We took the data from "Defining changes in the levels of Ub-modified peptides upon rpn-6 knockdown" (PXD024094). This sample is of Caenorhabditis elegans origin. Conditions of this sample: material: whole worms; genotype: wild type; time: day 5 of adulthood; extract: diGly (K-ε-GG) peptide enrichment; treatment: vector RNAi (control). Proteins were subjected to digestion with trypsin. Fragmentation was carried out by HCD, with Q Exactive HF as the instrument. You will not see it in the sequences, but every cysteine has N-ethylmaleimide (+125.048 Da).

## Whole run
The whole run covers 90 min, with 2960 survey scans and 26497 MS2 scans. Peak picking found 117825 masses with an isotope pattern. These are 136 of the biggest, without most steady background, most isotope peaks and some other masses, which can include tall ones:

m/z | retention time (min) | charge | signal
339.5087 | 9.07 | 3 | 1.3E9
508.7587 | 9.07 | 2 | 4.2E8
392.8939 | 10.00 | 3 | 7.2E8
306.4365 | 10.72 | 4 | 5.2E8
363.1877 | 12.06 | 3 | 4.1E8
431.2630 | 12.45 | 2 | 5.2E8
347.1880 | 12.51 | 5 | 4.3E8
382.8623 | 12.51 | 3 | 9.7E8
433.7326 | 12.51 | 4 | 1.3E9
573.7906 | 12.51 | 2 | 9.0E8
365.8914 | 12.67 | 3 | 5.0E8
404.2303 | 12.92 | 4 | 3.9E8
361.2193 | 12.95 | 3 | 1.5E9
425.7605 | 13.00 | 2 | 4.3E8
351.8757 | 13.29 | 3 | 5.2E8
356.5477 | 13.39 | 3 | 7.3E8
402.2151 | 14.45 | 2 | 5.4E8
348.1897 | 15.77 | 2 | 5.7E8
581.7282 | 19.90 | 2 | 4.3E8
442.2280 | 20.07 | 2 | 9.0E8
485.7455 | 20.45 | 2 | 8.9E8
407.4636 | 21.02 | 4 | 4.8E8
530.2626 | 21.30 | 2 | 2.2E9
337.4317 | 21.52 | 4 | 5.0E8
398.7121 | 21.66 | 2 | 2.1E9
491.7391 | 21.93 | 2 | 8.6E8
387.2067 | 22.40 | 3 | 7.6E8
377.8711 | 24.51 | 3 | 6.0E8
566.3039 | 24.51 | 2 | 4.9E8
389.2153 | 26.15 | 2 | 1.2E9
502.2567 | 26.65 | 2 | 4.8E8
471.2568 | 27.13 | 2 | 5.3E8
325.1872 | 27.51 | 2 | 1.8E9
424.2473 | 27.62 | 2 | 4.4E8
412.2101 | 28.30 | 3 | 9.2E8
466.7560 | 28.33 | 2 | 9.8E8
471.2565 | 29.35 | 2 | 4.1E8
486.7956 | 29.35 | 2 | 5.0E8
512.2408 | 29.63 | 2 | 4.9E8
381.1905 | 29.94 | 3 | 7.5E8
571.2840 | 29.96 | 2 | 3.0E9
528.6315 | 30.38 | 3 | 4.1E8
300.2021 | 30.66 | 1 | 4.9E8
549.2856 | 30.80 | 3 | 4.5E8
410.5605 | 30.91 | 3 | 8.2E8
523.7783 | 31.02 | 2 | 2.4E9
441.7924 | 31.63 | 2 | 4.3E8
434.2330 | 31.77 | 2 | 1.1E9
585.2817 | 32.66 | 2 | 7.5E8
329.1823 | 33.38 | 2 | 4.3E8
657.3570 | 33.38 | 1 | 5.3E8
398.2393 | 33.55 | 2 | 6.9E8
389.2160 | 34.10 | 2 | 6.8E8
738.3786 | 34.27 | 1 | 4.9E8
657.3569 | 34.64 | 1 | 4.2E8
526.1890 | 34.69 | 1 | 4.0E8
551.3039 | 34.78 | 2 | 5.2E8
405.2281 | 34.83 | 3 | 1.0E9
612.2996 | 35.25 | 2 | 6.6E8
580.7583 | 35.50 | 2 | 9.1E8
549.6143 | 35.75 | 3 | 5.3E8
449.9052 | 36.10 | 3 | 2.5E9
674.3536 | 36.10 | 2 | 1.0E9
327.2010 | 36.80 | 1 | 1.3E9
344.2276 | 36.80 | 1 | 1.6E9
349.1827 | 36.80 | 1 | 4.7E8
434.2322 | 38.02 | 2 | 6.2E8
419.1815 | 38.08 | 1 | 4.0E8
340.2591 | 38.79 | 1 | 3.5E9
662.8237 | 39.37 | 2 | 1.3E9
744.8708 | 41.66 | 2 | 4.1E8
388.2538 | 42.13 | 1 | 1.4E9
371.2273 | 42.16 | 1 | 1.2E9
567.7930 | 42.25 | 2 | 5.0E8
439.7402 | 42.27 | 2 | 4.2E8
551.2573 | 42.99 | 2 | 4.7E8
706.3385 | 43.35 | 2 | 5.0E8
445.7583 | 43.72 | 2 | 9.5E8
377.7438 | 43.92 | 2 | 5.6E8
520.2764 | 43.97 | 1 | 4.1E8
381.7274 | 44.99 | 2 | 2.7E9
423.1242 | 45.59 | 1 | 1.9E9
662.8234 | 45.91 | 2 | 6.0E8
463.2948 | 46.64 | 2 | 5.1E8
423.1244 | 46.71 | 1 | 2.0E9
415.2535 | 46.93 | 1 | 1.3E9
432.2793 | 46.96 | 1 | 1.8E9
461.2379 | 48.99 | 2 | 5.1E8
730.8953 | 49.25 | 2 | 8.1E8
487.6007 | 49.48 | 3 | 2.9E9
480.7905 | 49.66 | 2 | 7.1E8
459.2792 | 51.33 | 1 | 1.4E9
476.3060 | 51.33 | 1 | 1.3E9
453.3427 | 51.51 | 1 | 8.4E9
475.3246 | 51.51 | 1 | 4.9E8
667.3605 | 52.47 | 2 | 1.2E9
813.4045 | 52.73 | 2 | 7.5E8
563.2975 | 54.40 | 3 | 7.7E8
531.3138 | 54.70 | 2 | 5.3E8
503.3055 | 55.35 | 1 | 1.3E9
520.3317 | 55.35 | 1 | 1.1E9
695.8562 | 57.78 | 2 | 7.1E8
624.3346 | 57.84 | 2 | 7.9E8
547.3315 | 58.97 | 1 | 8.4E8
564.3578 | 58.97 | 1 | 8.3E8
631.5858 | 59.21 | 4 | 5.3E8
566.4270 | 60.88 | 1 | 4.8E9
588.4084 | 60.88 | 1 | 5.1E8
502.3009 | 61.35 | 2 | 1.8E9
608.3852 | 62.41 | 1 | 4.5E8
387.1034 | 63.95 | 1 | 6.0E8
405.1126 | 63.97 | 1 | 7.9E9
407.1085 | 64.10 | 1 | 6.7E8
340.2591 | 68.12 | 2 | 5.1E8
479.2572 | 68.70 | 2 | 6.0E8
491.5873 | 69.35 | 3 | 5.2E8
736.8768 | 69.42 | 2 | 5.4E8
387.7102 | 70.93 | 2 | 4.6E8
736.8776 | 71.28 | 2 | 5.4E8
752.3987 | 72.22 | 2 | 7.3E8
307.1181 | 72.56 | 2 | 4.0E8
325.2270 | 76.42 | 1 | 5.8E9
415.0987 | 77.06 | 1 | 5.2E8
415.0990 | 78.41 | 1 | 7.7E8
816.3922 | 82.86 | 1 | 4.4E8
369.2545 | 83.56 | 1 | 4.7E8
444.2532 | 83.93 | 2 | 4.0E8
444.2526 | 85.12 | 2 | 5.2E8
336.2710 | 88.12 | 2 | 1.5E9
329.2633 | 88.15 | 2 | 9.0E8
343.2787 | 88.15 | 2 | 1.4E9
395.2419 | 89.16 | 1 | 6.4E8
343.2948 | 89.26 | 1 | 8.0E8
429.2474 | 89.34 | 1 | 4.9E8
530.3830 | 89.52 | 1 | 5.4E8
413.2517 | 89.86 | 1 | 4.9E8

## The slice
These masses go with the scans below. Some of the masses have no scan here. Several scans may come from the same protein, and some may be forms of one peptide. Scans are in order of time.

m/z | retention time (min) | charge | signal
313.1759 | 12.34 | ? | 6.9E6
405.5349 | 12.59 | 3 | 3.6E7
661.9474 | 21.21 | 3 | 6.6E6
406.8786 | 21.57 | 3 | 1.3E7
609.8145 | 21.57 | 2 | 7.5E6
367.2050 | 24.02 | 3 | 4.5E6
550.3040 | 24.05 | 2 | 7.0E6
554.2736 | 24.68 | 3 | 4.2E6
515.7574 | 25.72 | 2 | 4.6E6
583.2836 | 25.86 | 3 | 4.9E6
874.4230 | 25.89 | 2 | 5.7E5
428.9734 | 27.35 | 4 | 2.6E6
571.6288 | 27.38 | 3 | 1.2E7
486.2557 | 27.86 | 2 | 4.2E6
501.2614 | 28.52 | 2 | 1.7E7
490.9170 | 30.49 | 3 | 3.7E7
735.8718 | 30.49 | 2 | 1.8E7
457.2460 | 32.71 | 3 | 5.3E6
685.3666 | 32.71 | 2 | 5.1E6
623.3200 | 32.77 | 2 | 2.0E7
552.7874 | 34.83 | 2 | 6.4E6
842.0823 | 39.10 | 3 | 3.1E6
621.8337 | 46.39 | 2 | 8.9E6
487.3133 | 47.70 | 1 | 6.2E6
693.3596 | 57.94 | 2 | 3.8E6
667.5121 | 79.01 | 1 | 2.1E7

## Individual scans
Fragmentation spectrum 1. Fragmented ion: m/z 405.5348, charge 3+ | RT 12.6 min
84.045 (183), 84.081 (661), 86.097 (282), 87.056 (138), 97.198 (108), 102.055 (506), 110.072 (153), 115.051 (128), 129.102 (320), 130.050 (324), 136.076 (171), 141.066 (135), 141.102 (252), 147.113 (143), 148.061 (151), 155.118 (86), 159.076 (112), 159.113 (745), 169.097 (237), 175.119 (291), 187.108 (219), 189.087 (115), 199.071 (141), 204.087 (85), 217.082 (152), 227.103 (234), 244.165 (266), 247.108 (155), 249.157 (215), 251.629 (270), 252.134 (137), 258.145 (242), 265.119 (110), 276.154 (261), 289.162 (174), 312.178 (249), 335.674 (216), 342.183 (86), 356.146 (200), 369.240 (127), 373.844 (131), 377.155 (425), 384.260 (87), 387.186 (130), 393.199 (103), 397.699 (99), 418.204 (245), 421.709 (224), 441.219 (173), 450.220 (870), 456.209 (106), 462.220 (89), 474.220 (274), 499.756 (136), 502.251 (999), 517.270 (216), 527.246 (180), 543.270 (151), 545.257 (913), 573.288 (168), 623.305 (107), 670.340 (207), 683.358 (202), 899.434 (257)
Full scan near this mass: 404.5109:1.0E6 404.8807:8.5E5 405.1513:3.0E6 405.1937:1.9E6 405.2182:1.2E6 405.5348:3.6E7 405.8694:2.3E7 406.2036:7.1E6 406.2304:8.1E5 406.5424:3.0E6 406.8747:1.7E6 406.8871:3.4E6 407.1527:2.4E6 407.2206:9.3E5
Call: KSEEAPAPEEK
Match confidence: confident, 99%
Other possibilities: nothing close
Assignments: imm. E-18 = 84.045 | imm. K-17 = 84.081 | imm. E = 102.055 | y1-18 = 129.102 | y1 = 147.113 | y4^2 = 251.629 | y2-18 = 258.145 | y2 = 276.154 | y6^2 = 335.674 | internal-PEE = 356.146 | y3-18 = 387.186 | b4-18 = 456.209 | b4 = 474.220 | y4 = 502.251 | b5-18 = 527.246 | b5 = 545.257 | y5 = 573.288 | y6 = 670.340

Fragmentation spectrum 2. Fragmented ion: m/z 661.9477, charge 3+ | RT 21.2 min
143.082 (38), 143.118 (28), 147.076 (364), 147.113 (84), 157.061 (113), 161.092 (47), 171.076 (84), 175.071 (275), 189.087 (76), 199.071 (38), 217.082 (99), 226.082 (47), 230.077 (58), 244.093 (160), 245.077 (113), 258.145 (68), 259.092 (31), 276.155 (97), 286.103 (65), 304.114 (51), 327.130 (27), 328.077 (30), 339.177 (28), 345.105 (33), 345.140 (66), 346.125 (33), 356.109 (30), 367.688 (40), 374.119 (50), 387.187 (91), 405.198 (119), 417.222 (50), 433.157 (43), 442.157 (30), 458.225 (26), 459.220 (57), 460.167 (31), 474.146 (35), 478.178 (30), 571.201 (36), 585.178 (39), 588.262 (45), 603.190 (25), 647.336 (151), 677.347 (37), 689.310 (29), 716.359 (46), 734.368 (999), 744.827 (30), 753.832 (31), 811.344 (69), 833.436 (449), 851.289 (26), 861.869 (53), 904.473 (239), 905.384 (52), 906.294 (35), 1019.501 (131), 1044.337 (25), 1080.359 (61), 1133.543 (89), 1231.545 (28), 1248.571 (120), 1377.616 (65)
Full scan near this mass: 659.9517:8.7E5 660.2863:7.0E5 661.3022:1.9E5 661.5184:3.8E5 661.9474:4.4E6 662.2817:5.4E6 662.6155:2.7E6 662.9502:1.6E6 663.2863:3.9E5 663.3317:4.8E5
Call: SSSTDEEDNDAVSK(+114.04)EEK
Match confidence: confident, 99%
Other possibilities: nothing close
Assignments: a2 = 147.076 | y1 = 147.113 | b2-18 = 157.061 | internal-ST-28 = 161.092 | internal-ST-18 = 171.076 | b2 = 175.071 | internal-ST = 189.087 | internal-TD-18 = 199.071 | internal-TD = 217.082 | internal-DN = 230.077 | b3-18 = 244.093 | internal-DE = 245.077 | y2-18 = 258.145 | internal-EE = 259.092 | y2 = 276.155 | internal-STD-18 = 286.103 | internal-STD = 304.114 | internal-DND = 345.105 | b4-18 = 345.140 | internal-TDE = 346.125 | internal-DEE-18 = 356.109 | y5^2 = 367.688 | internal-DEE = 374.119 | y3-18 = 387.187 | y3 = 405.198 | y6^2 = 417.222 | internal-STDE = 433.157 | internal-SK(+114.04)E = 459.220 | b5-18 = 460.167 | internal-EDND = 474.146 | b5 = 478.178 | internal-SK(+114.04)EE = 588.262 | y4 = 647.336 | y11^2 = 689.310 | y5-18 = 716.359 | y5 = 734.368 | y12-18^2 = 744.827 | y12^2 = 753.832 | y13^2 = 811.344 | y6 = 833.436 | b8 = 851.289 | y14^2 = 861.869 | y7 = 904.473 | y15^2 = 905.384 | y8 = 1019.501 | b10 = 1080.359 | y9 = 1133.543 | y10-17 = 1231.545 | y10 = 1248.571 | y11 = 1377.616

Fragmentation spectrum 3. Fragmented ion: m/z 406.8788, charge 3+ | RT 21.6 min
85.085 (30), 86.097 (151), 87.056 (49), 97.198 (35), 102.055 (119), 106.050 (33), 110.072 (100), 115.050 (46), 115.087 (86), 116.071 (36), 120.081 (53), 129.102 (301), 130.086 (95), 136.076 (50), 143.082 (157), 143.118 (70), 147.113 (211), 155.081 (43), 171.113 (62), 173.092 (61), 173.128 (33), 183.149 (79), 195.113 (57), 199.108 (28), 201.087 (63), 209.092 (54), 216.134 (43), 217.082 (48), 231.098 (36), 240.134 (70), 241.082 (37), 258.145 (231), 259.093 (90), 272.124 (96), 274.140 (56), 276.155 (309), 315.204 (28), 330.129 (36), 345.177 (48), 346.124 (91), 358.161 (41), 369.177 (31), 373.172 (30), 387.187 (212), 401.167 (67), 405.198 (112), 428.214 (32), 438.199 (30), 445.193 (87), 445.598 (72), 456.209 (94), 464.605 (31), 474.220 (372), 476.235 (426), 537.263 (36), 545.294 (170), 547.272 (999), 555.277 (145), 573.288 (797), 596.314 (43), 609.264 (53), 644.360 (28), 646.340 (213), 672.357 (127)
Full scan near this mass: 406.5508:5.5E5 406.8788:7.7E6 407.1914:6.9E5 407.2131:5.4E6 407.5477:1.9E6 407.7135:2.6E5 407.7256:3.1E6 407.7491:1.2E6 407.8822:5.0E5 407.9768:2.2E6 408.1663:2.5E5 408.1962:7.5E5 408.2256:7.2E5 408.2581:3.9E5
Call: KSEEVVAAEEK
Match confidence: confident, 99%
Other possibilities: nothing close
Assignments: imm. E = 102.055 | internal-AA-28 = 115.087 | y1-18 = 129.102 | y1-17 = 130.086 | internal-AA = 143.082 | internal-VA-28 = 143.118 | y1 = 147.113 | internal-VA = 171.113 | b3^2 = 173.092 | b2-17 = 199.108 | internal-AE = 201.087 | b2 = 216.134 | internal-SE = 217.082 | internal-EE-28 = 231.098 | internal-EE-18 = 241.082 | y2-18 = 258.145 | internal-EE = 259.093 | internal-AAE = 272.124 | y5^2 = 274.140 | y2 = 276.155 | internal-AEE = 330.129 | b3 = 345.177 | internal-SEE = 346.124 | internal-EEV = 358.161 | y3-18 = 387.187 | internal-AAEE = 401.167 | y3 = 405.198 | internal-SEEV = 445.193 | b4-18 = 456.209 | b4 = 474.220 | y4 = 476.235 | a5 = 545.294 | y5 = 547.272 | b5-18 = 555.277 | b5 = 573.288 | a6 = 644.360 | y6 = 646.340 | b6 = 672.357

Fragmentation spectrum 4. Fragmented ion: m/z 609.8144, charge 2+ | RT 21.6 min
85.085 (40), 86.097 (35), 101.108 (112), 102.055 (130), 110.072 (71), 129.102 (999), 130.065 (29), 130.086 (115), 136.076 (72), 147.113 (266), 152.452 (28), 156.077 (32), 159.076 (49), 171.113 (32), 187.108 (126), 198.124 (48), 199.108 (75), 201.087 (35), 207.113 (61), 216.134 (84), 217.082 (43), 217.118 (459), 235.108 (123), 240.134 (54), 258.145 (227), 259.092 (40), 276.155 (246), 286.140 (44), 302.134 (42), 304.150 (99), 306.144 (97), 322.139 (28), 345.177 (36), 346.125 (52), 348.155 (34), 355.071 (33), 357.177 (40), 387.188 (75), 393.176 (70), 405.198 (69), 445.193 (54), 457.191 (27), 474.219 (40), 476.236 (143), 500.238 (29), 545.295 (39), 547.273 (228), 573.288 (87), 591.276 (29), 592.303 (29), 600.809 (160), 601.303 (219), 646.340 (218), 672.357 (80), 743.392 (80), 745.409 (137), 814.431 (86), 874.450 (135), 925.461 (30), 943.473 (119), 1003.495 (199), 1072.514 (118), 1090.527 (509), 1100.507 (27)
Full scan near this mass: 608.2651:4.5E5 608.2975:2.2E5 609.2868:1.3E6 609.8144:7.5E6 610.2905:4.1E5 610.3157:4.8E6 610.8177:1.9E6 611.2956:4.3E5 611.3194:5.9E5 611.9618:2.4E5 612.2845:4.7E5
Same neutral mass as scan 3, in a different charge state and at about the same time. Recurring here: that scan's b5, b6, y1, y2, y3, y4, y5 and y6.
Call: KSEEVVAAEEK
Match confidence: confident, 99%
Other possibilities: nothing close
Assignments: a1 = 101.108 | imm. E = 102.055 | y1-18 = 129.102 | y1-17 = 130.086 | y1 = 147.113 | internal-VA = 171.113 | b2-18 = 198.124 | b2-17 = 199.108 | internal-AE = 201.087 | b2 = 216.134 | internal-SE = 217.082 | y2-18 = 258.145 | internal-EE = 259.092 | y2 = 276.155 | b3 = 345.177 | internal-SEE = 346.125 | y3-18 = 387.188 | y3 = 405.198 | internal-SEEV = 445.193 | b4-17 = 457.191 | b4 = 474.219 | y4 = 476.236 | a5 = 545.295 | y5 = 547.273 | b5 = 573.288 | precursor-18^2 = 600.809 | precursor-17^2 = 601.303 | y6 = 646.340 | b6 = 672.357 | b7 = 743.392 | y7 = 745.409 | b8 = 814.431 | y8 = 874.450 | b9-18 = 925.461 | b9 = 943.473 | y9 = 1003.495 | b10 = 1072.514 | y10 = 1090.527

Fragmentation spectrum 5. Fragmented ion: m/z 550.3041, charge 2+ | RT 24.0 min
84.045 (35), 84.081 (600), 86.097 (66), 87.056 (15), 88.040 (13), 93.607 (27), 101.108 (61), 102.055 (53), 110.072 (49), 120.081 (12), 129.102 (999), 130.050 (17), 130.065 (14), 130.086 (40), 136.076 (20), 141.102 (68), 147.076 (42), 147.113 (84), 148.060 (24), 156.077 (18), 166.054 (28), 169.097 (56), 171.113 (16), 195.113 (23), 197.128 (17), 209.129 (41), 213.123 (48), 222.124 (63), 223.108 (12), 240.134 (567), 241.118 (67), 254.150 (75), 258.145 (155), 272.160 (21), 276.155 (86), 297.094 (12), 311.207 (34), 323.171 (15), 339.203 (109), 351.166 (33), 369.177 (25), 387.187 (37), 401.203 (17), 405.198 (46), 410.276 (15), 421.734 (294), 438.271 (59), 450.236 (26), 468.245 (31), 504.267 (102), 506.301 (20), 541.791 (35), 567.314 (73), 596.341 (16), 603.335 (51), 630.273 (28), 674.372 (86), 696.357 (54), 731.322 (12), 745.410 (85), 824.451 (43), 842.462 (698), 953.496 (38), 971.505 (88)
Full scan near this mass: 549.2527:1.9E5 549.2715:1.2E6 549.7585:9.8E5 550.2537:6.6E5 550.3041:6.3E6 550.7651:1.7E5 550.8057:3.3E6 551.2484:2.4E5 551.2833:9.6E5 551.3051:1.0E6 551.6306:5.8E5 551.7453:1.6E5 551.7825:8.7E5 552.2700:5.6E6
Call: KEPAAVVEEK
Match confidence: confident, 99%
Other possibilities: nothing close
Assignments: imm. E-18 = 84.045 | imm. K-17 = 84.081 | a1 = 101.108 | imm. E = 102.055 | y1-18 = 129.102 | y1-17 = 130.086 | internal-PA-28 = 141.102 | y1 = 147.113 | internal-PA = 169.097 | internal-AV = 171.113 | b2-18 = 240.134 | b2-17 = 241.118 | b2 = 258.145 | y2 = 276.155 | b7-18^2 = 339.203 | internal-EPAA = 369.177 | y3-18 = 387.187 | y3 = 405.198 | y8^2 = 421.734 | internal-PAAVV = 438.271 | b9-18^2 = 468.245 | y4 = 504.267 | precursor-17^2 = 541.791 | internal-PAAVVE = 567.314 | b6 = 596.341 | y5 = 603.335 | y6 = 674.372 | y7 = 745.410 | b8 = 824.451 | y8 = 842.462 | b9 = 953.496 | y9 = 971.505

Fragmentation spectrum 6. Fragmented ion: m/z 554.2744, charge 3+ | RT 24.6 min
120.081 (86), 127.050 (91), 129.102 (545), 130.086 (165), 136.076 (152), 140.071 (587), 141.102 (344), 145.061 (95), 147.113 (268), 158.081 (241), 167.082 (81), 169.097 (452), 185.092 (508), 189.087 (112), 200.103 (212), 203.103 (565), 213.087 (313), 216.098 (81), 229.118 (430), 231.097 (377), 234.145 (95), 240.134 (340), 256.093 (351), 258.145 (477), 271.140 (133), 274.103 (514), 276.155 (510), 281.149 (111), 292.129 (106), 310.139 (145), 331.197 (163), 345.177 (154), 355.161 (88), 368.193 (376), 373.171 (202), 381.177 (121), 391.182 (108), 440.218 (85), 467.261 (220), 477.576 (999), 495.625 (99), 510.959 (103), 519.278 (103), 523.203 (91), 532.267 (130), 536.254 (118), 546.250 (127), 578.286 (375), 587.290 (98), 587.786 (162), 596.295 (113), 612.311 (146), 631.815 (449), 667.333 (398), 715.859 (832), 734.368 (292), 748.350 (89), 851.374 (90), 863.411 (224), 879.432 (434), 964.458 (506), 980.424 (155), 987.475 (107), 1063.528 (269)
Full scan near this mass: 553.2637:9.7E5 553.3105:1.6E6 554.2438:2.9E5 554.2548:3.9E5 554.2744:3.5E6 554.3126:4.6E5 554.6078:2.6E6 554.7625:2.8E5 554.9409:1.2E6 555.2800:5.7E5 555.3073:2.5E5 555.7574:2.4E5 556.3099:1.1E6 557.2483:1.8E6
Call: ETPAAQVTESQKDEK
Match confidence: confident, 99%
Other possibilities: nothing close
Assignments: y1-18 = 129.102 | y1-17 = 130.086 | internal-PA-28 = 141.102 | y1 = 147.113 | internal-PA = 169.097 | internal-AQ = 200.103 | a2 = 203.103 | b2-18 = 213.087 | internal-SQ = 216.098 | b2 = 231.097 | internal-PAA = 240.134 | y2-18 = 258.145 | internal-AAQ = 271.140 | y2 = 276.155 | b3-18 = 310.139 | internal-PAAQ = 368.193 | y3-18 = 373.171 | b4-18 = 381.177 | y3 = 391.182 | internal-PAAQV = 467.261 | y13^3 = 477.576 | y4 = 519.278 | y9^2 = 532.267 | y10-18^2 = 587.290 | y10-17^2 = 587.786 | y10^2 = 596.295 | y11^2 = 631.815 | y12^2 = 667.333 | y13^2 = 715.859 | y6 = 734.368 | y7 = 863.411 | y8 = 964.458 | y9 = 1063.528

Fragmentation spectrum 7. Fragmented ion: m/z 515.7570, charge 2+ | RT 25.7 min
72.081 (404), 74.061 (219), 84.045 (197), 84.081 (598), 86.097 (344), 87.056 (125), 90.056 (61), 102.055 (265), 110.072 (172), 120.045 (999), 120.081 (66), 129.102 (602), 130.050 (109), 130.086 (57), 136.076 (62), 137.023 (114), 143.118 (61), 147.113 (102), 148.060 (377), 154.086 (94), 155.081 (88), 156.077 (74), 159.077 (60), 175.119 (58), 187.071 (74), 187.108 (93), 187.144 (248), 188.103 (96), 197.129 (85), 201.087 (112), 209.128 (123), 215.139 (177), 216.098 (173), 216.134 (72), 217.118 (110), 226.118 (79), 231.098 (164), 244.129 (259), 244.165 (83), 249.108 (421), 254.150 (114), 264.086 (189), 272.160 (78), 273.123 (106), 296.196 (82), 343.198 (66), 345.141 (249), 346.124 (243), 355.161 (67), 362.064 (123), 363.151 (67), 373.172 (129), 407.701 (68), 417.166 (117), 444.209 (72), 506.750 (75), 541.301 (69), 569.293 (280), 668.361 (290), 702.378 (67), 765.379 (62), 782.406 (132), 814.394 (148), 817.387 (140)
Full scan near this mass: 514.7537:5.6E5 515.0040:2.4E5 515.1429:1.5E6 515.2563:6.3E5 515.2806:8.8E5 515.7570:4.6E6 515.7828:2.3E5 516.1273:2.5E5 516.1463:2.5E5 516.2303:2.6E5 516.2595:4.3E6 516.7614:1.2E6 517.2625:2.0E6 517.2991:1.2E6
Call: KDEPVVNTE
Match confidence: confident, 99%
Other possibilities: nothing close
Assignments: imm. V = 72.081 | imm. T = 74.061 | imm. E-18 = 84.045 | imm. K-17 = 84.081 | imm. N = 87.056 | imm. E = 102.055 | y1-18 = 130.050 | y1 = 148.060 | a2 = 216.134 | b2-18 = 226.118 | y2-18 = 231.098 | b2 = 244.129 | y2 = 249.108 | internal-PVV = 296.196 | y3-18 = 345.141 | y3-17 = 346.124 | b3-18 = 355.161 | y3 = 363.151 | b3 = 373.172 | y4-18 = 444.209 | precursor-18^2 = 506.750 | a5 = 541.301 | b5 = 569.293 | b6 = 668.361 | b7-17 = 765.379 | b7 = 782.406

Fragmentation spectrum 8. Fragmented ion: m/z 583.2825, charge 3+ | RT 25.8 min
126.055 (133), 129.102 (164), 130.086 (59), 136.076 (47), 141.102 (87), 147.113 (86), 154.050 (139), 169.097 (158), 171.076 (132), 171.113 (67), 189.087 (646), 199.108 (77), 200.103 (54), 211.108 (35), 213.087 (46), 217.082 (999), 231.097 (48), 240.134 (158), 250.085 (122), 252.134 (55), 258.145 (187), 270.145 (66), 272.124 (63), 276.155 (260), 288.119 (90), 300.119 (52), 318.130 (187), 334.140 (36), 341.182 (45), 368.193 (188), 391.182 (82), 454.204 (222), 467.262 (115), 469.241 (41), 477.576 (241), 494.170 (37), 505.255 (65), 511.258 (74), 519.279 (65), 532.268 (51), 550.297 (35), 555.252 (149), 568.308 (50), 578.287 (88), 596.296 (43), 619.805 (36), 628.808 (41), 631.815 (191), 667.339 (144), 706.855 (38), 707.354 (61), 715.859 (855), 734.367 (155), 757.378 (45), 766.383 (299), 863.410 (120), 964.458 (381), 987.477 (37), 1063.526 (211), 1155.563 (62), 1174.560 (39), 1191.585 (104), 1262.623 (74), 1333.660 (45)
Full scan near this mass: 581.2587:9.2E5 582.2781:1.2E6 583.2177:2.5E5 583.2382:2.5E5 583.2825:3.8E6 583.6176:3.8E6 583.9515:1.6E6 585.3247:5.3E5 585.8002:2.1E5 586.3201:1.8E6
Against scan 6, this peptide measures about 87.02 Da heavier. The peaks in common include scan 6's y8, y9, y9^2, y10^2, y11^2, y12^2, y13^2 and y13^3. Moved by the same mass: that scan's b2 to 318.130 (b3 here).
Call: SETPAAQVTESQKDEK
Match confidence: confident, 99%
Other possibilities: nothing close
Assignments: y1-18 = 129.102 | y1-17 = 130.086 | internal-PA-28 = 141.102 | y1 = 147.113 | internal-PA = 169.097 | internal-TP-28 = 171.113 | a2 = 189.087 | internal-TP = 199.108 | internal-AQ = 200.103 | internal-ET-18 = 213.087 | b2 = 217.082 | internal-ET = 231.097 | internal-PAA = 240.134 | internal-TPA-18 = 252.134 | y2-18 = 258.145 | internal-TPA = 270.145 | y2 = 276.155 | b3-18 = 300.119 | b3 = 318.130 | internal-TPAA = 341.182 | internal-PAAQ = 368.193 | y3 = 391.182 | internal-PAAQV = 467.262 | y13^3 = 477.576 | y14^3 = 511.258 | y4 = 519.279 | y9^2 = 532.268 | internal-PAAQVT = 568.308 | y10^2 = 596.296 | y11^2 = 631.815 | y12^2 = 667.339 | y13-18^2 = 706.855 | y13-18^2+i = 707.354 | y13^2 = 715.859 | y6 = 734.367 | y14-18^2 = 757.378 | y14^2 = 766.383 | y7 = 863.410 | y8 = 964.458 | y9 = 1063.526 | y10-17 = 1174.560 | y10 = 1191.585 | y11 = 1262.623 | y12 = 1333.660

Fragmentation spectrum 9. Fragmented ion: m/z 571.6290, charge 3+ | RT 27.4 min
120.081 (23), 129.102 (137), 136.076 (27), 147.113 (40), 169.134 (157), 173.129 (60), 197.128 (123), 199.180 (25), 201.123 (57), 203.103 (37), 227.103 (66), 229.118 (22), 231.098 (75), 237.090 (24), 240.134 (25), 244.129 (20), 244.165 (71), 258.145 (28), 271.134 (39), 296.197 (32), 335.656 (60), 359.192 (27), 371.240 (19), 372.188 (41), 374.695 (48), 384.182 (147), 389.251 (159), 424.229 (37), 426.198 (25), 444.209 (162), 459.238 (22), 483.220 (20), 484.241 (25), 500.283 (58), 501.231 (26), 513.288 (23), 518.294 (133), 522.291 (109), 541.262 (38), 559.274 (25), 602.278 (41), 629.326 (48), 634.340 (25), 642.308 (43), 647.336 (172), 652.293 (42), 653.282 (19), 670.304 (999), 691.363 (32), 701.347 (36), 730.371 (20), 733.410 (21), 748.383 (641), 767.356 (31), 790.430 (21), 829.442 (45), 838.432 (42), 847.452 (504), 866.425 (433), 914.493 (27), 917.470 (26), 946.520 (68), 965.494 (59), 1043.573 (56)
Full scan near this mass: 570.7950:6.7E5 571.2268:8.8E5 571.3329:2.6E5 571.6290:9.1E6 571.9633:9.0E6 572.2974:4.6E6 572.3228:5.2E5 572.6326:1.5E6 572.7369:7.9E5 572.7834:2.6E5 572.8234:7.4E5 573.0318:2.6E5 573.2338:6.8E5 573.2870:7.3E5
Call: KEDAPEPVVTEEK(+114.04)K
Match confidence: confident, 99%
Other possibilities: nothing close
Assignments: y1-18 = 129.102 | y1 = 147.113 | internal-PV-28 = 169.134 | internal-VT-28 = 173.129 | internal-PV = 197.128 | internal-VT = 201.123 | internal-TE-28 = 203.103 | internal-PE = 227.103 | internal-TE = 231.098 | b2-18 = 240.134 | b2 = 258.145 | b5^2 = 271.134 | internal-PVV = 296.197 | b6^2 = 335.656 | y2-18 = 371.240 | internal-EK(+114.04) = 372.188 | y5^2 = 374.695 | b7^2 = 384.182 | y2 = 389.251 | y6^2 = 424.229 | b4-18 = 426.198 | b4 = 444.209 | internal-EEK(+114.04)-18 = 483.220 | y3-18 = 500.283 | internal-EEK(+114.04) = 501.231 | y8-18^2 = 513.288 | y3 = 518.294 | y8^2 = 522.291 | b5 = 541.262 | internal-TEEK(+114.04) = 602.278 | y4-18 = 629.326 | a6 = 642.308 | y4 = 647.336 | b6-18 = 652.293 | b6-17 = 653.282 | b6 = 670.304 | y5-18 = 730.371 | y5 = 748.383 | b7 = 767.356 | y6-18 = 829.442 | a8 = 838.432 | y6 = 847.452 | b8 = 866.425 | y7 = 946.520 | b9 = 965.494 | y8 = 1043.573

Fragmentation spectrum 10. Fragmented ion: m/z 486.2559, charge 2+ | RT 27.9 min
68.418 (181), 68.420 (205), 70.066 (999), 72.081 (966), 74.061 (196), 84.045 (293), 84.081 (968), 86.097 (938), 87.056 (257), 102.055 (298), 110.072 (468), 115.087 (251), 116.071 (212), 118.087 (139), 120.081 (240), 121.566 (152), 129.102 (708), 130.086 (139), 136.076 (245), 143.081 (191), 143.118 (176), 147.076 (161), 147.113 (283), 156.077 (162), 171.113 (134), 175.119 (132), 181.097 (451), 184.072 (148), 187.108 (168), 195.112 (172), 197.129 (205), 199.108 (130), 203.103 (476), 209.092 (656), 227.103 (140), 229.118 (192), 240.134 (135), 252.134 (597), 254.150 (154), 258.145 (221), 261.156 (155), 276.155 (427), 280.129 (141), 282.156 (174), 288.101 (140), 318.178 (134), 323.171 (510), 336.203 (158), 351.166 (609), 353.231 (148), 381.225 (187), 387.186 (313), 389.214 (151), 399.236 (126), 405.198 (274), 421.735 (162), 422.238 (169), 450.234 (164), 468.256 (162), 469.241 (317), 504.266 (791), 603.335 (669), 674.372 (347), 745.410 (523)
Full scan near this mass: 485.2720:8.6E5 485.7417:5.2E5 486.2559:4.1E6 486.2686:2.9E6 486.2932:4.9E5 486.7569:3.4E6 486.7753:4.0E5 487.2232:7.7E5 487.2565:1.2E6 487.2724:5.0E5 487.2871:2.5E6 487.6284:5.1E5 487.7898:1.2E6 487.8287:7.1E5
Relative to scan 5, this peptide measures about 128.10 Da lighter. Recurring here: that scan's y1, y2, y3, y4, y5, y6, y7 and y8^2.
Call: EPAAVVEEK
Match confidence: confident, 99%
Other possibilities: nothing close
Assignments: imm. P = 70.066 | imm. V = 72.081 | imm. E-18 = 84.045 | imm. K-17 = 84.081 | a1 = 102.055 | internal-AA-28 = 115.087 | y1-18 = 129.102 | y1-17 = 130.086 | internal-AA = 143.081 | internal-AV-28 = 143.118 | y1 = 147.113 | internal-AV = 171.113 | a2 = 199.108 | b2-18 = 209.092 | b2 = 227.103 | internal-VE = 229.118 | internal-PAA = 240.134 | y2-18 = 258.145 | y2 = 276.155 | b3-18 = 280.129 | b4-18 = 351.166 | y3-18 = 387.186 | y3 = 405.198 | y8^2 = 421.735 | y8^2+i = 422.238 | b5-18 = 450.234 | y4 = 504.266 | y5 = 603.335 | y6 = 674.372 | y7 = 745.410

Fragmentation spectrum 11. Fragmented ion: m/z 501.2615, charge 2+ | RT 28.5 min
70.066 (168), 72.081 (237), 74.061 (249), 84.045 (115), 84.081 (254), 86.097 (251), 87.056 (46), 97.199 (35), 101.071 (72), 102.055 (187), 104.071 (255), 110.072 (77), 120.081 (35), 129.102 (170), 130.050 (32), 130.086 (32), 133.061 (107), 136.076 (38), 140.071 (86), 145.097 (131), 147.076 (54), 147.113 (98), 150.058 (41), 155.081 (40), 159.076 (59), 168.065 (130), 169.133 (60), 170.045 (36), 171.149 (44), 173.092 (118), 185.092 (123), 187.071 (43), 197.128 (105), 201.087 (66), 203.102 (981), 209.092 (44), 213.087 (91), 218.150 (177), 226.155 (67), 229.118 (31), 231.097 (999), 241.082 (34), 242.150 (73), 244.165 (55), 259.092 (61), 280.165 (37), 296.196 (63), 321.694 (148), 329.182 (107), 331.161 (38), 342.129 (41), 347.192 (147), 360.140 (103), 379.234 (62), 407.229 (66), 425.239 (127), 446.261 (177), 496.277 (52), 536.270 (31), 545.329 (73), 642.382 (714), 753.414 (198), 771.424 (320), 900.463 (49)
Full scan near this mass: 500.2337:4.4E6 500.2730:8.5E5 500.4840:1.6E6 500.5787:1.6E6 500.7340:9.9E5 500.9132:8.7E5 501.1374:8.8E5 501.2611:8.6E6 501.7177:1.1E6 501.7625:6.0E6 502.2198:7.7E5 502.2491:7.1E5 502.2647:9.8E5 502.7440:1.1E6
Call: TEEPVVEAK
Match confidence: confident, 99%
Other possibilities: nothing close
Assignments: imm. P = 70.066 | imm. V = 72.081 | a1 = 74.061 | imm. E-18 = 84.045 | imm. K-17 = 84.081 | imm. E = 102.055 | y1-18 = 129.102 | y1-17 = 130.086 | y1 = 147.113 | internal-PV-28 = 169.133 | internal-EA-28 = 173.092 | internal-PV = 197.128 | internal-EA = 201.087 | a2 = 203.102 | b2-18 = 213.087 | y2 = 218.150 | internal-VE = 229.118 | b2 = 231.097 | internal-EE-18 = 241.082 | internal-EE = 259.092 | internal-PVV = 296.196 | y6^2 = 321.694 | y3-18 = 329.182 | b3-18 = 342.129 | y3 = 347.192 | b3 = 360.140 | internal-EPVV = 425.239 | y4 = 446.261 | internal-PVVEA = 496.277 | y5 = 545.329 | y6 = 642.382 | y7-18 = 753.414 | y7 = 771.424 | y8 = 900.463

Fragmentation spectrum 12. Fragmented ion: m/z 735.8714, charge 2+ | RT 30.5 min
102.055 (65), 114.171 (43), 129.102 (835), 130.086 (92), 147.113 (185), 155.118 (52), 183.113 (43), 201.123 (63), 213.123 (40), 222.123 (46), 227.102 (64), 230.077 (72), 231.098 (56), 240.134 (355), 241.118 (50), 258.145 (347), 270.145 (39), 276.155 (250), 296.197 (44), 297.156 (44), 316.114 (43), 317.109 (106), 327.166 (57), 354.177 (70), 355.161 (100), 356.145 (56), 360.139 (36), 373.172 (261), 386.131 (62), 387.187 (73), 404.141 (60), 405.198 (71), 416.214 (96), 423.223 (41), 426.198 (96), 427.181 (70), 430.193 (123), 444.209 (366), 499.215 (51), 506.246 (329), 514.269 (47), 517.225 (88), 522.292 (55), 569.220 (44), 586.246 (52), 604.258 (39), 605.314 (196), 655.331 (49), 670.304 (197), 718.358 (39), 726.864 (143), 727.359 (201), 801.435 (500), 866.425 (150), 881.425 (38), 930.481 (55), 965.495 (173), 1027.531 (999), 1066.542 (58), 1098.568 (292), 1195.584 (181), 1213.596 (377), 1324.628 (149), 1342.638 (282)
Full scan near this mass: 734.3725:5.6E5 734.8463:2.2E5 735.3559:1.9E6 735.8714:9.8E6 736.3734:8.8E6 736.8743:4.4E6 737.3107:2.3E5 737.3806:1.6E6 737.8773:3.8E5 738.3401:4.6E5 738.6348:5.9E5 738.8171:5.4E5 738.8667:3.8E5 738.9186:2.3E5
Against scan 9, the neutral mass is about 242.14 Da lighter. The peaks in common include scan 9's b2, b4, b6, b8, b9 and y1. Moved by the same mass: that scan's y3 to 276.155 (y2 here), y4 to 405.198 (y3 here), y5 to 506.246 (y4 here), y6 to 605.314 (y5 here), y8 to 801.435 (y7 here).
Call: KEDAPEPVVTEEK
Match confidence: confident, 99%
Other possibilities: nothing close
Assignments: imm. E = 102.055 | y1-18 = 129.102 | y1-17 = 130.086 | y1 = 147.113 | internal-VT-18 = 183.113 | internal-VT = 201.123 | internal-PE = 227.102 | internal-TE = 231.098 | b2-18 = 240.134 | b2-17 = 241.118 | b2 = 258.145 | y2 = 276.155 | internal-PVV = 296.197 | internal-EDA = 316.114 | b3-18 = 355.161 | b3-17 = 356.145 | internal-TEE = 360.139 | b3 = 373.172 | y3-18 = 387.187 | y3 = 405.198 | a4 = 416.214 | internal-PEPV = 423.223 | b4-18 = 426.198 | b4-17 = 427.181 | b4 = 444.209 | y4 = 506.246 | y9^2 = 514.269 | internal-PEPVV = 522.292 | y5 = 605.314 | internal-PVVTEE = 655.331 | b6 = 670.304 | precursor-18^2 = 726.864 | precursor-17^2 = 727.359 | y7 = 801.435 | b8 = 866.425 | y8 = 930.481 | b9 = 965.495 | y9 = 1027.531 | b10 = 1066.542 | y10 = 1098.568 | b11 = 1195.584 | y11 = 1213.596 | b12 = 1324.628 | y12 = 1342.638

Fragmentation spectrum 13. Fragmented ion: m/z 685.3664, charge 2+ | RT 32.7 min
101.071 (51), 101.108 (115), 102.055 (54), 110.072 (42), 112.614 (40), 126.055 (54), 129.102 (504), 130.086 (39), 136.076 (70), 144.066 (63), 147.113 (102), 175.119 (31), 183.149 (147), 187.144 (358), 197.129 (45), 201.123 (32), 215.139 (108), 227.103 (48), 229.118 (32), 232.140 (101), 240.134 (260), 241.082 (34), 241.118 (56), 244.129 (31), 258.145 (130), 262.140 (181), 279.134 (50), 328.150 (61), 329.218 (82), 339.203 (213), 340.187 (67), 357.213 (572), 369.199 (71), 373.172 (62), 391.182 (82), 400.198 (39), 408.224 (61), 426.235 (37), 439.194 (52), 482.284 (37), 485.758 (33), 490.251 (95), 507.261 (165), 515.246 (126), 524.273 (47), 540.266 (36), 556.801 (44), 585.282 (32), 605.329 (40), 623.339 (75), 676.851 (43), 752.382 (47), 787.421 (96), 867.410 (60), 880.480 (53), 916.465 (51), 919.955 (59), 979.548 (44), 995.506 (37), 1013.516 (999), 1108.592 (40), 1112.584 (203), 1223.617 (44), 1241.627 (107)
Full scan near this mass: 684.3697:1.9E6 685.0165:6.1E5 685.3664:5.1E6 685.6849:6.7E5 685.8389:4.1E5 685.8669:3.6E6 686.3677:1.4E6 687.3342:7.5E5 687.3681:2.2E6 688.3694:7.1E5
Call: KEVPETPVVEDK
Match confidence: confident, 99%
Other possibilities: nothing close
Assignments: a1 = 101.108 | imm. E = 102.055 | y1-18 = 129.102 | y1-17 = 130.086 | y1 = 147.113 | internal-VP = 197.129 | internal-EV-28 = 201.123 | internal-PE = 227.103 | internal-EV = 229.118 | b2-18 = 240.134 | b2-17 = 241.118 | y2-18 = 244.129 | b2 = 258.145 | y2 = 262.140 | internal-PET = 328.150 | a3 = 329.218 | b3-18 = 339.203 | b3-17 = 340.187 | b3 = 357.213 | y3-18 = 373.172 | y3 = 391.182 | y4 = 490.251 | y9^2 = 507.261 | internal-PETPV = 524.273 | internal-PVVED = 540.266 | y10^2 = 556.801 | internal-PETPVV = 623.339 | precursor-17^2 = 676.851 | y7 = 787.421 | b8 = 880.480 | y8 = 916.465 | b9 = 979.548 | y9-18 = 995.506 | y9 = 1013.516 | b10 = 1108.592 | y10 = 1112.584 | b11 = 1223.617 | y11 = 1241.627

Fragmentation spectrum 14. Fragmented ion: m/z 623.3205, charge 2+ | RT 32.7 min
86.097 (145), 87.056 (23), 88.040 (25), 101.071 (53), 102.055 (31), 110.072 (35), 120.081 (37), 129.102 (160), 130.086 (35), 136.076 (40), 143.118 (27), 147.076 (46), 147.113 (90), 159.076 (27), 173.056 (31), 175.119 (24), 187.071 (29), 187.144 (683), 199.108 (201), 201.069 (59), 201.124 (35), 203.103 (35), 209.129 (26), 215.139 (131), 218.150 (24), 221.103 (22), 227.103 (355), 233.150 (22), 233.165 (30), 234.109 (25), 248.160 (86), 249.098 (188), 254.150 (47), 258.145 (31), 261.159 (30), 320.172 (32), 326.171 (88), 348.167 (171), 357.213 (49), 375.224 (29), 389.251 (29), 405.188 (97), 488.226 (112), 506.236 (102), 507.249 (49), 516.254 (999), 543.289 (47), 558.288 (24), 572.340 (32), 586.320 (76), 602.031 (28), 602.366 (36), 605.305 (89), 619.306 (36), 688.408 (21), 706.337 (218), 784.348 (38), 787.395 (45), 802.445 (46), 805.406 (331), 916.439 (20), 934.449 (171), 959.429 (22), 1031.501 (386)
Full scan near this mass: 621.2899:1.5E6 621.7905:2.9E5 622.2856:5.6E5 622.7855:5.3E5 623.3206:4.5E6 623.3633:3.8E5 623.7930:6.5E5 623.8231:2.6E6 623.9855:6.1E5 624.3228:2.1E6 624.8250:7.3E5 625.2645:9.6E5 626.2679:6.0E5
Call: TIPEVSNQETK
Match confidence: confident, 99%
Other possibilities: nothing close
Assignments: imm. L/I = 86.097 | imm. N = 87.056 | imm. Q = 101.071 | imm. E = 102.055 | y1-18 = 129.102 | y1-17 = 130.086 | y1 = 147.113 | a2 = 187.144 | internal-PE-28 = 199.108 | b2 = 215.139 | internal-PE = 227.103 | y2 = 248.160 | internal-PEV = 326.171 | y9-18^2 = 507.249 | y9^2 = 516.254 | y5 = 619.306 | y6 = 706.337 | y7-18 = 787.395 | y7 = 805.406 | y8-18 = 916.439 | y8 = 934.449 | y9 = 1031.501

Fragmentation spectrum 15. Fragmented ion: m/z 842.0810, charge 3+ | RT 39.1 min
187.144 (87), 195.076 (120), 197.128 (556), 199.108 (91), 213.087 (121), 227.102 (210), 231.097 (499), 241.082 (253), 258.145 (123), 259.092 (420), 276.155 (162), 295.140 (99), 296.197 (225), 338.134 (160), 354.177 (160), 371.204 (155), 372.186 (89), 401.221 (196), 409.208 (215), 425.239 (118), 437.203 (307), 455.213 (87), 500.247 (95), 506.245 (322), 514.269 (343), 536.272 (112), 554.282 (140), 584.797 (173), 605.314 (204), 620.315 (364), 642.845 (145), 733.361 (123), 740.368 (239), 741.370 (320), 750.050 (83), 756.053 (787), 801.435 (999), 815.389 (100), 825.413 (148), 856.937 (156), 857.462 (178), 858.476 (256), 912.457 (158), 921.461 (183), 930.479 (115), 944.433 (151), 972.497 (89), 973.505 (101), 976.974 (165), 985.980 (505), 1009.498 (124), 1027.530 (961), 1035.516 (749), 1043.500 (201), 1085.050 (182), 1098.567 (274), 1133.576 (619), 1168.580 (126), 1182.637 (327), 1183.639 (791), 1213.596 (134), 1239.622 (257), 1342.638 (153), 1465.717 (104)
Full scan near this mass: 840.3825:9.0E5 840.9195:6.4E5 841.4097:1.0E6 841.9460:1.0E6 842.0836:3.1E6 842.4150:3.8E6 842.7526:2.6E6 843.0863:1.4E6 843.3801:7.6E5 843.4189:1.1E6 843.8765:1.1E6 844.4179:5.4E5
Compared with scan 12, this peptide measures about 1053.49 Da heavier. Recurring here: scan 12's y5, y7, y8, y9, y9^2, y10, y11 and y12.
Call: EEPVVEEK(+114.04)KEDAPEPVVTEEK
Match confidence: possible, 60%
Other possibilities: EEPVVEEKK(+114.04)EDAPEPVVTEEK (possible, 40%)
These differ only in where the modification sits.
Assignments for the leading candidate: internal-PV = 197.128 | internal-EP-28 = 199.108 | internal-EP = 227.102 | a2 = 231.097 | b2-18 = 241.082 | y2-18 = 258.145 | b2 = 259.092 | y2 = 276.155 | internal-PVV = 296.197 | b3-18 = 338.134 | internal-EK(+114.04)-18 = 354.177 | internal-EK(+114.04) = 372.186 | y7^2 = 401.221 | internal-EPVV = 425.239 | b4-18 = 437.203 | b4 = 455.213 | y4 = 506.245 | y9^2 = 514.269 | b5-18 = 536.272 | b5 = 554.282 | y5 = 605.314 | y19^3 = 756.053 | y7 = 801.435 | y14^2 = 856.937 | y15^2 = 921.461 | y8 = 930.479 | y16-18^2 = 976.974 | y16^2 = 985.980 | y9 = 1027.530 | y17^2 = 1035.516 | y18^2 = 1085.050 | y10 = 1098.567 | y19^2 = 1133.576 | y11 = 1213.596 | y12 = 1342.638

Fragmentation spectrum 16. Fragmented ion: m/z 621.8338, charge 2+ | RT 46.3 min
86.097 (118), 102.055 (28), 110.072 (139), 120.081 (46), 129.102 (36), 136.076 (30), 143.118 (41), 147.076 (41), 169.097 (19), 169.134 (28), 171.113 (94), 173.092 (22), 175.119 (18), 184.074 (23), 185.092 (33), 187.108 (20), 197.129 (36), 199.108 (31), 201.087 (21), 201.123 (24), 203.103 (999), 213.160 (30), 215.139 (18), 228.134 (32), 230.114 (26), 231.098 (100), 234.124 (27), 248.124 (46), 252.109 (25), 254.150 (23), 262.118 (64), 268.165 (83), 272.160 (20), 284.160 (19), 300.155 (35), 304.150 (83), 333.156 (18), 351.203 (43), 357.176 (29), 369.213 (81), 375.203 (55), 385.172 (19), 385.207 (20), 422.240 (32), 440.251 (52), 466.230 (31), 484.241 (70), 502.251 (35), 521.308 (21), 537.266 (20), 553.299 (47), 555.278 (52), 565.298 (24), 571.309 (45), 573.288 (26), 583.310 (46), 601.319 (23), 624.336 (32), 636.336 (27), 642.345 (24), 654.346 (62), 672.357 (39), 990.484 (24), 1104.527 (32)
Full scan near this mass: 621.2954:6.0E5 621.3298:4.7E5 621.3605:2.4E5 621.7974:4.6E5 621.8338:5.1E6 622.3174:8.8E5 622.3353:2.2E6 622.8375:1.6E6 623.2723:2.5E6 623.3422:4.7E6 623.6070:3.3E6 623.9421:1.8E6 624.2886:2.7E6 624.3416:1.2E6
Call: VAETTVAPVATPS
Match confidence: confident, 99%
Other possibilities: nothing close
Assignments: imm. E = 102.055 | a2 = 143.118 | internal-AP = 169.097 | internal-PV-28 = 169.134 | b2 = 171.113 | internal-AT = 173.092 | y2-18 = 185.092 | internal-PV = 197.129 | internal-TP = 199.108 | internal-AE = 201.087 | internal-TV = 201.123 | y2 = 203.103 | internal-ET = 231.098 | internal-VAP = 268.165 | a3 = 272.160 | b3 = 300.155 | y3 = 304.150 | y4-18 = 357.176 | internal-TVAP = 369.213 | b5-18 = 484.241 | b5 = 502.251 | y6-18 = 553.299 | y6 = 571.309 | b6-18 = 583.310 | b6 = 601.319 | y7-18 = 624.336 | y7 = 642.345 | b7-18 = 654.346 | b7 = 672.357

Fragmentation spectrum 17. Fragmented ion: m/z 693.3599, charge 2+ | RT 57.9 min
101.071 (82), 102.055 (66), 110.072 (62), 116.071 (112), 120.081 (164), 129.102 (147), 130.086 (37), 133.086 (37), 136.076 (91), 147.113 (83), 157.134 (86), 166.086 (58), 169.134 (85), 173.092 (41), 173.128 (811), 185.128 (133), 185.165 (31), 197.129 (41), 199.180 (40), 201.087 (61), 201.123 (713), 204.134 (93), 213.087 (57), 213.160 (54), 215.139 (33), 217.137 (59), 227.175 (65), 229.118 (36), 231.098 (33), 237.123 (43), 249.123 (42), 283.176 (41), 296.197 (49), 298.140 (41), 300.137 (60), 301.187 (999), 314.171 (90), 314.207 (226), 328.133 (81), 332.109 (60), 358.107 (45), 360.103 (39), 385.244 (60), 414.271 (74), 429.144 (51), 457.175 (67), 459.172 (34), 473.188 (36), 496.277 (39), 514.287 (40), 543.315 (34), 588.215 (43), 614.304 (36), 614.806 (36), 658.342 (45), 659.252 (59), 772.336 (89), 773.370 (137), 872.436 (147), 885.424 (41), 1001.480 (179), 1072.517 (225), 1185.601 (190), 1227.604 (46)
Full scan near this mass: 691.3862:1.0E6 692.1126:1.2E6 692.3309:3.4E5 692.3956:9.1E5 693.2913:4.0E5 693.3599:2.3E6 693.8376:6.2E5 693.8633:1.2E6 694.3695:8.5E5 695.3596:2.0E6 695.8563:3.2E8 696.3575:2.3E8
Call: TVLAEVDDEIPGK
Match confidence: confident, 99%
Other possibilities: nothing close
Assignments: imm. E = 102.055 | y1-18 = 129.102 | y1-17 = 130.086 | y1 = 147.113 | internal-LA-28 = 157.134 | internal-AE-28 = 173.092 | a2 = 173.128 | internal-LA = 185.128 | internal-VL-28 = 185.165 | internal-AE = 201.087 | b2 = 201.123 | y2 = 204.134 | internal-VL = 213.160 | internal-EV = 229.118 | y3-18 = 283.176 | b3-18 = 296.197 | y3 = 301.187 | internal-LAE = 314.171 | b3 = 314.207 | internal-DDE = 360.103 | b4 = 385.244 | y4 = 414.271 | internal-EVDD = 459.172 | internal-DDEI = 473.188 | b5-18 = 496.277 | b5 = 514.287 | y5 = 543.315 | y6 = 658.342 | y7 = 773.370 | y8 = 872.436 | y9 = 1001.480 | y10 = 1072.517 | y11 = 1185.601

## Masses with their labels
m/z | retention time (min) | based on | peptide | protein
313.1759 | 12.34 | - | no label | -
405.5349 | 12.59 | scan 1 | KSEEAPAPEEK | attf-2
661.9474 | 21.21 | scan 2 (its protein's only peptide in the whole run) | SSSTDEEDNDAVSK(+114.04)EEK | haf-7 (rests on one peptide)
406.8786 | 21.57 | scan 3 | KSEEVVAAEEK | attf-2
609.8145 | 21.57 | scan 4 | KSEEVVAAEEK | attf-2
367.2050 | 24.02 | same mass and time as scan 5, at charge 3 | KEPAAVVEEK | attf-2
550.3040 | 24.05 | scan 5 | KEPAAVVEEK | attf-2
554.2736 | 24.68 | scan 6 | ETPAAQVTESQKDEK | attf-2
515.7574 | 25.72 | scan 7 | KDEPVVNTE | attf-2
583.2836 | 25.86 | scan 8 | SETPAAQVTESQKDEK | attf-2
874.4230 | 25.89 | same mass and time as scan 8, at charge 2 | SETPAAQVTESQKDEK | attf-2
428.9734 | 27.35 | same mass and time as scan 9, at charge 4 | KEDAPEPVVTEEK(+114.04)K | attf-2
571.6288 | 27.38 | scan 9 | KEDAPEPVVTEEK(+114.04)K | attf-2
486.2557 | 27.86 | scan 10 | EPAAVVEEK | attf-2
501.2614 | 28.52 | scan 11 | TEEPVVEAK | attf-2
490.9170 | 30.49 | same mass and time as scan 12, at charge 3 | KEDAPEPVVTEEK | attf-2
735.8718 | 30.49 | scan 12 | KEDAPEPVVTEEK | attf-2
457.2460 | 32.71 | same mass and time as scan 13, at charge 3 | KEVPETPVVEDK | attf-2
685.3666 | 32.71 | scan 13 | KEVPETPVVEDK | attf-2
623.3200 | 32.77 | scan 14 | TIPEVSNQETK | attf-2
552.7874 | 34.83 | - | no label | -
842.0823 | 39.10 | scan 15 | EEPVVEEK(+114.04)KEDAPEPVVTEEK (site uncertain) | attf-2
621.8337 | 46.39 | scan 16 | VAETTVAPVATPS | attf-2
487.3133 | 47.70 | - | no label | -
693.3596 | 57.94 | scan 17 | TVLAEVDDEIPGK | attf-2
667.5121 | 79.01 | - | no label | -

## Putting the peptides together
- Scans 1, 3, 4, 5, 6, 7, 8, 9, 10, 11, 12, 13, 14, 15, 16 and 17: 15 peptides of AT hook Transcription Factor family (attf-2, O17406). These scans cover residues 7-17, 55-63, 72-87, 105-169, 181-189, 211-223 and 285-297 of its 415 residues.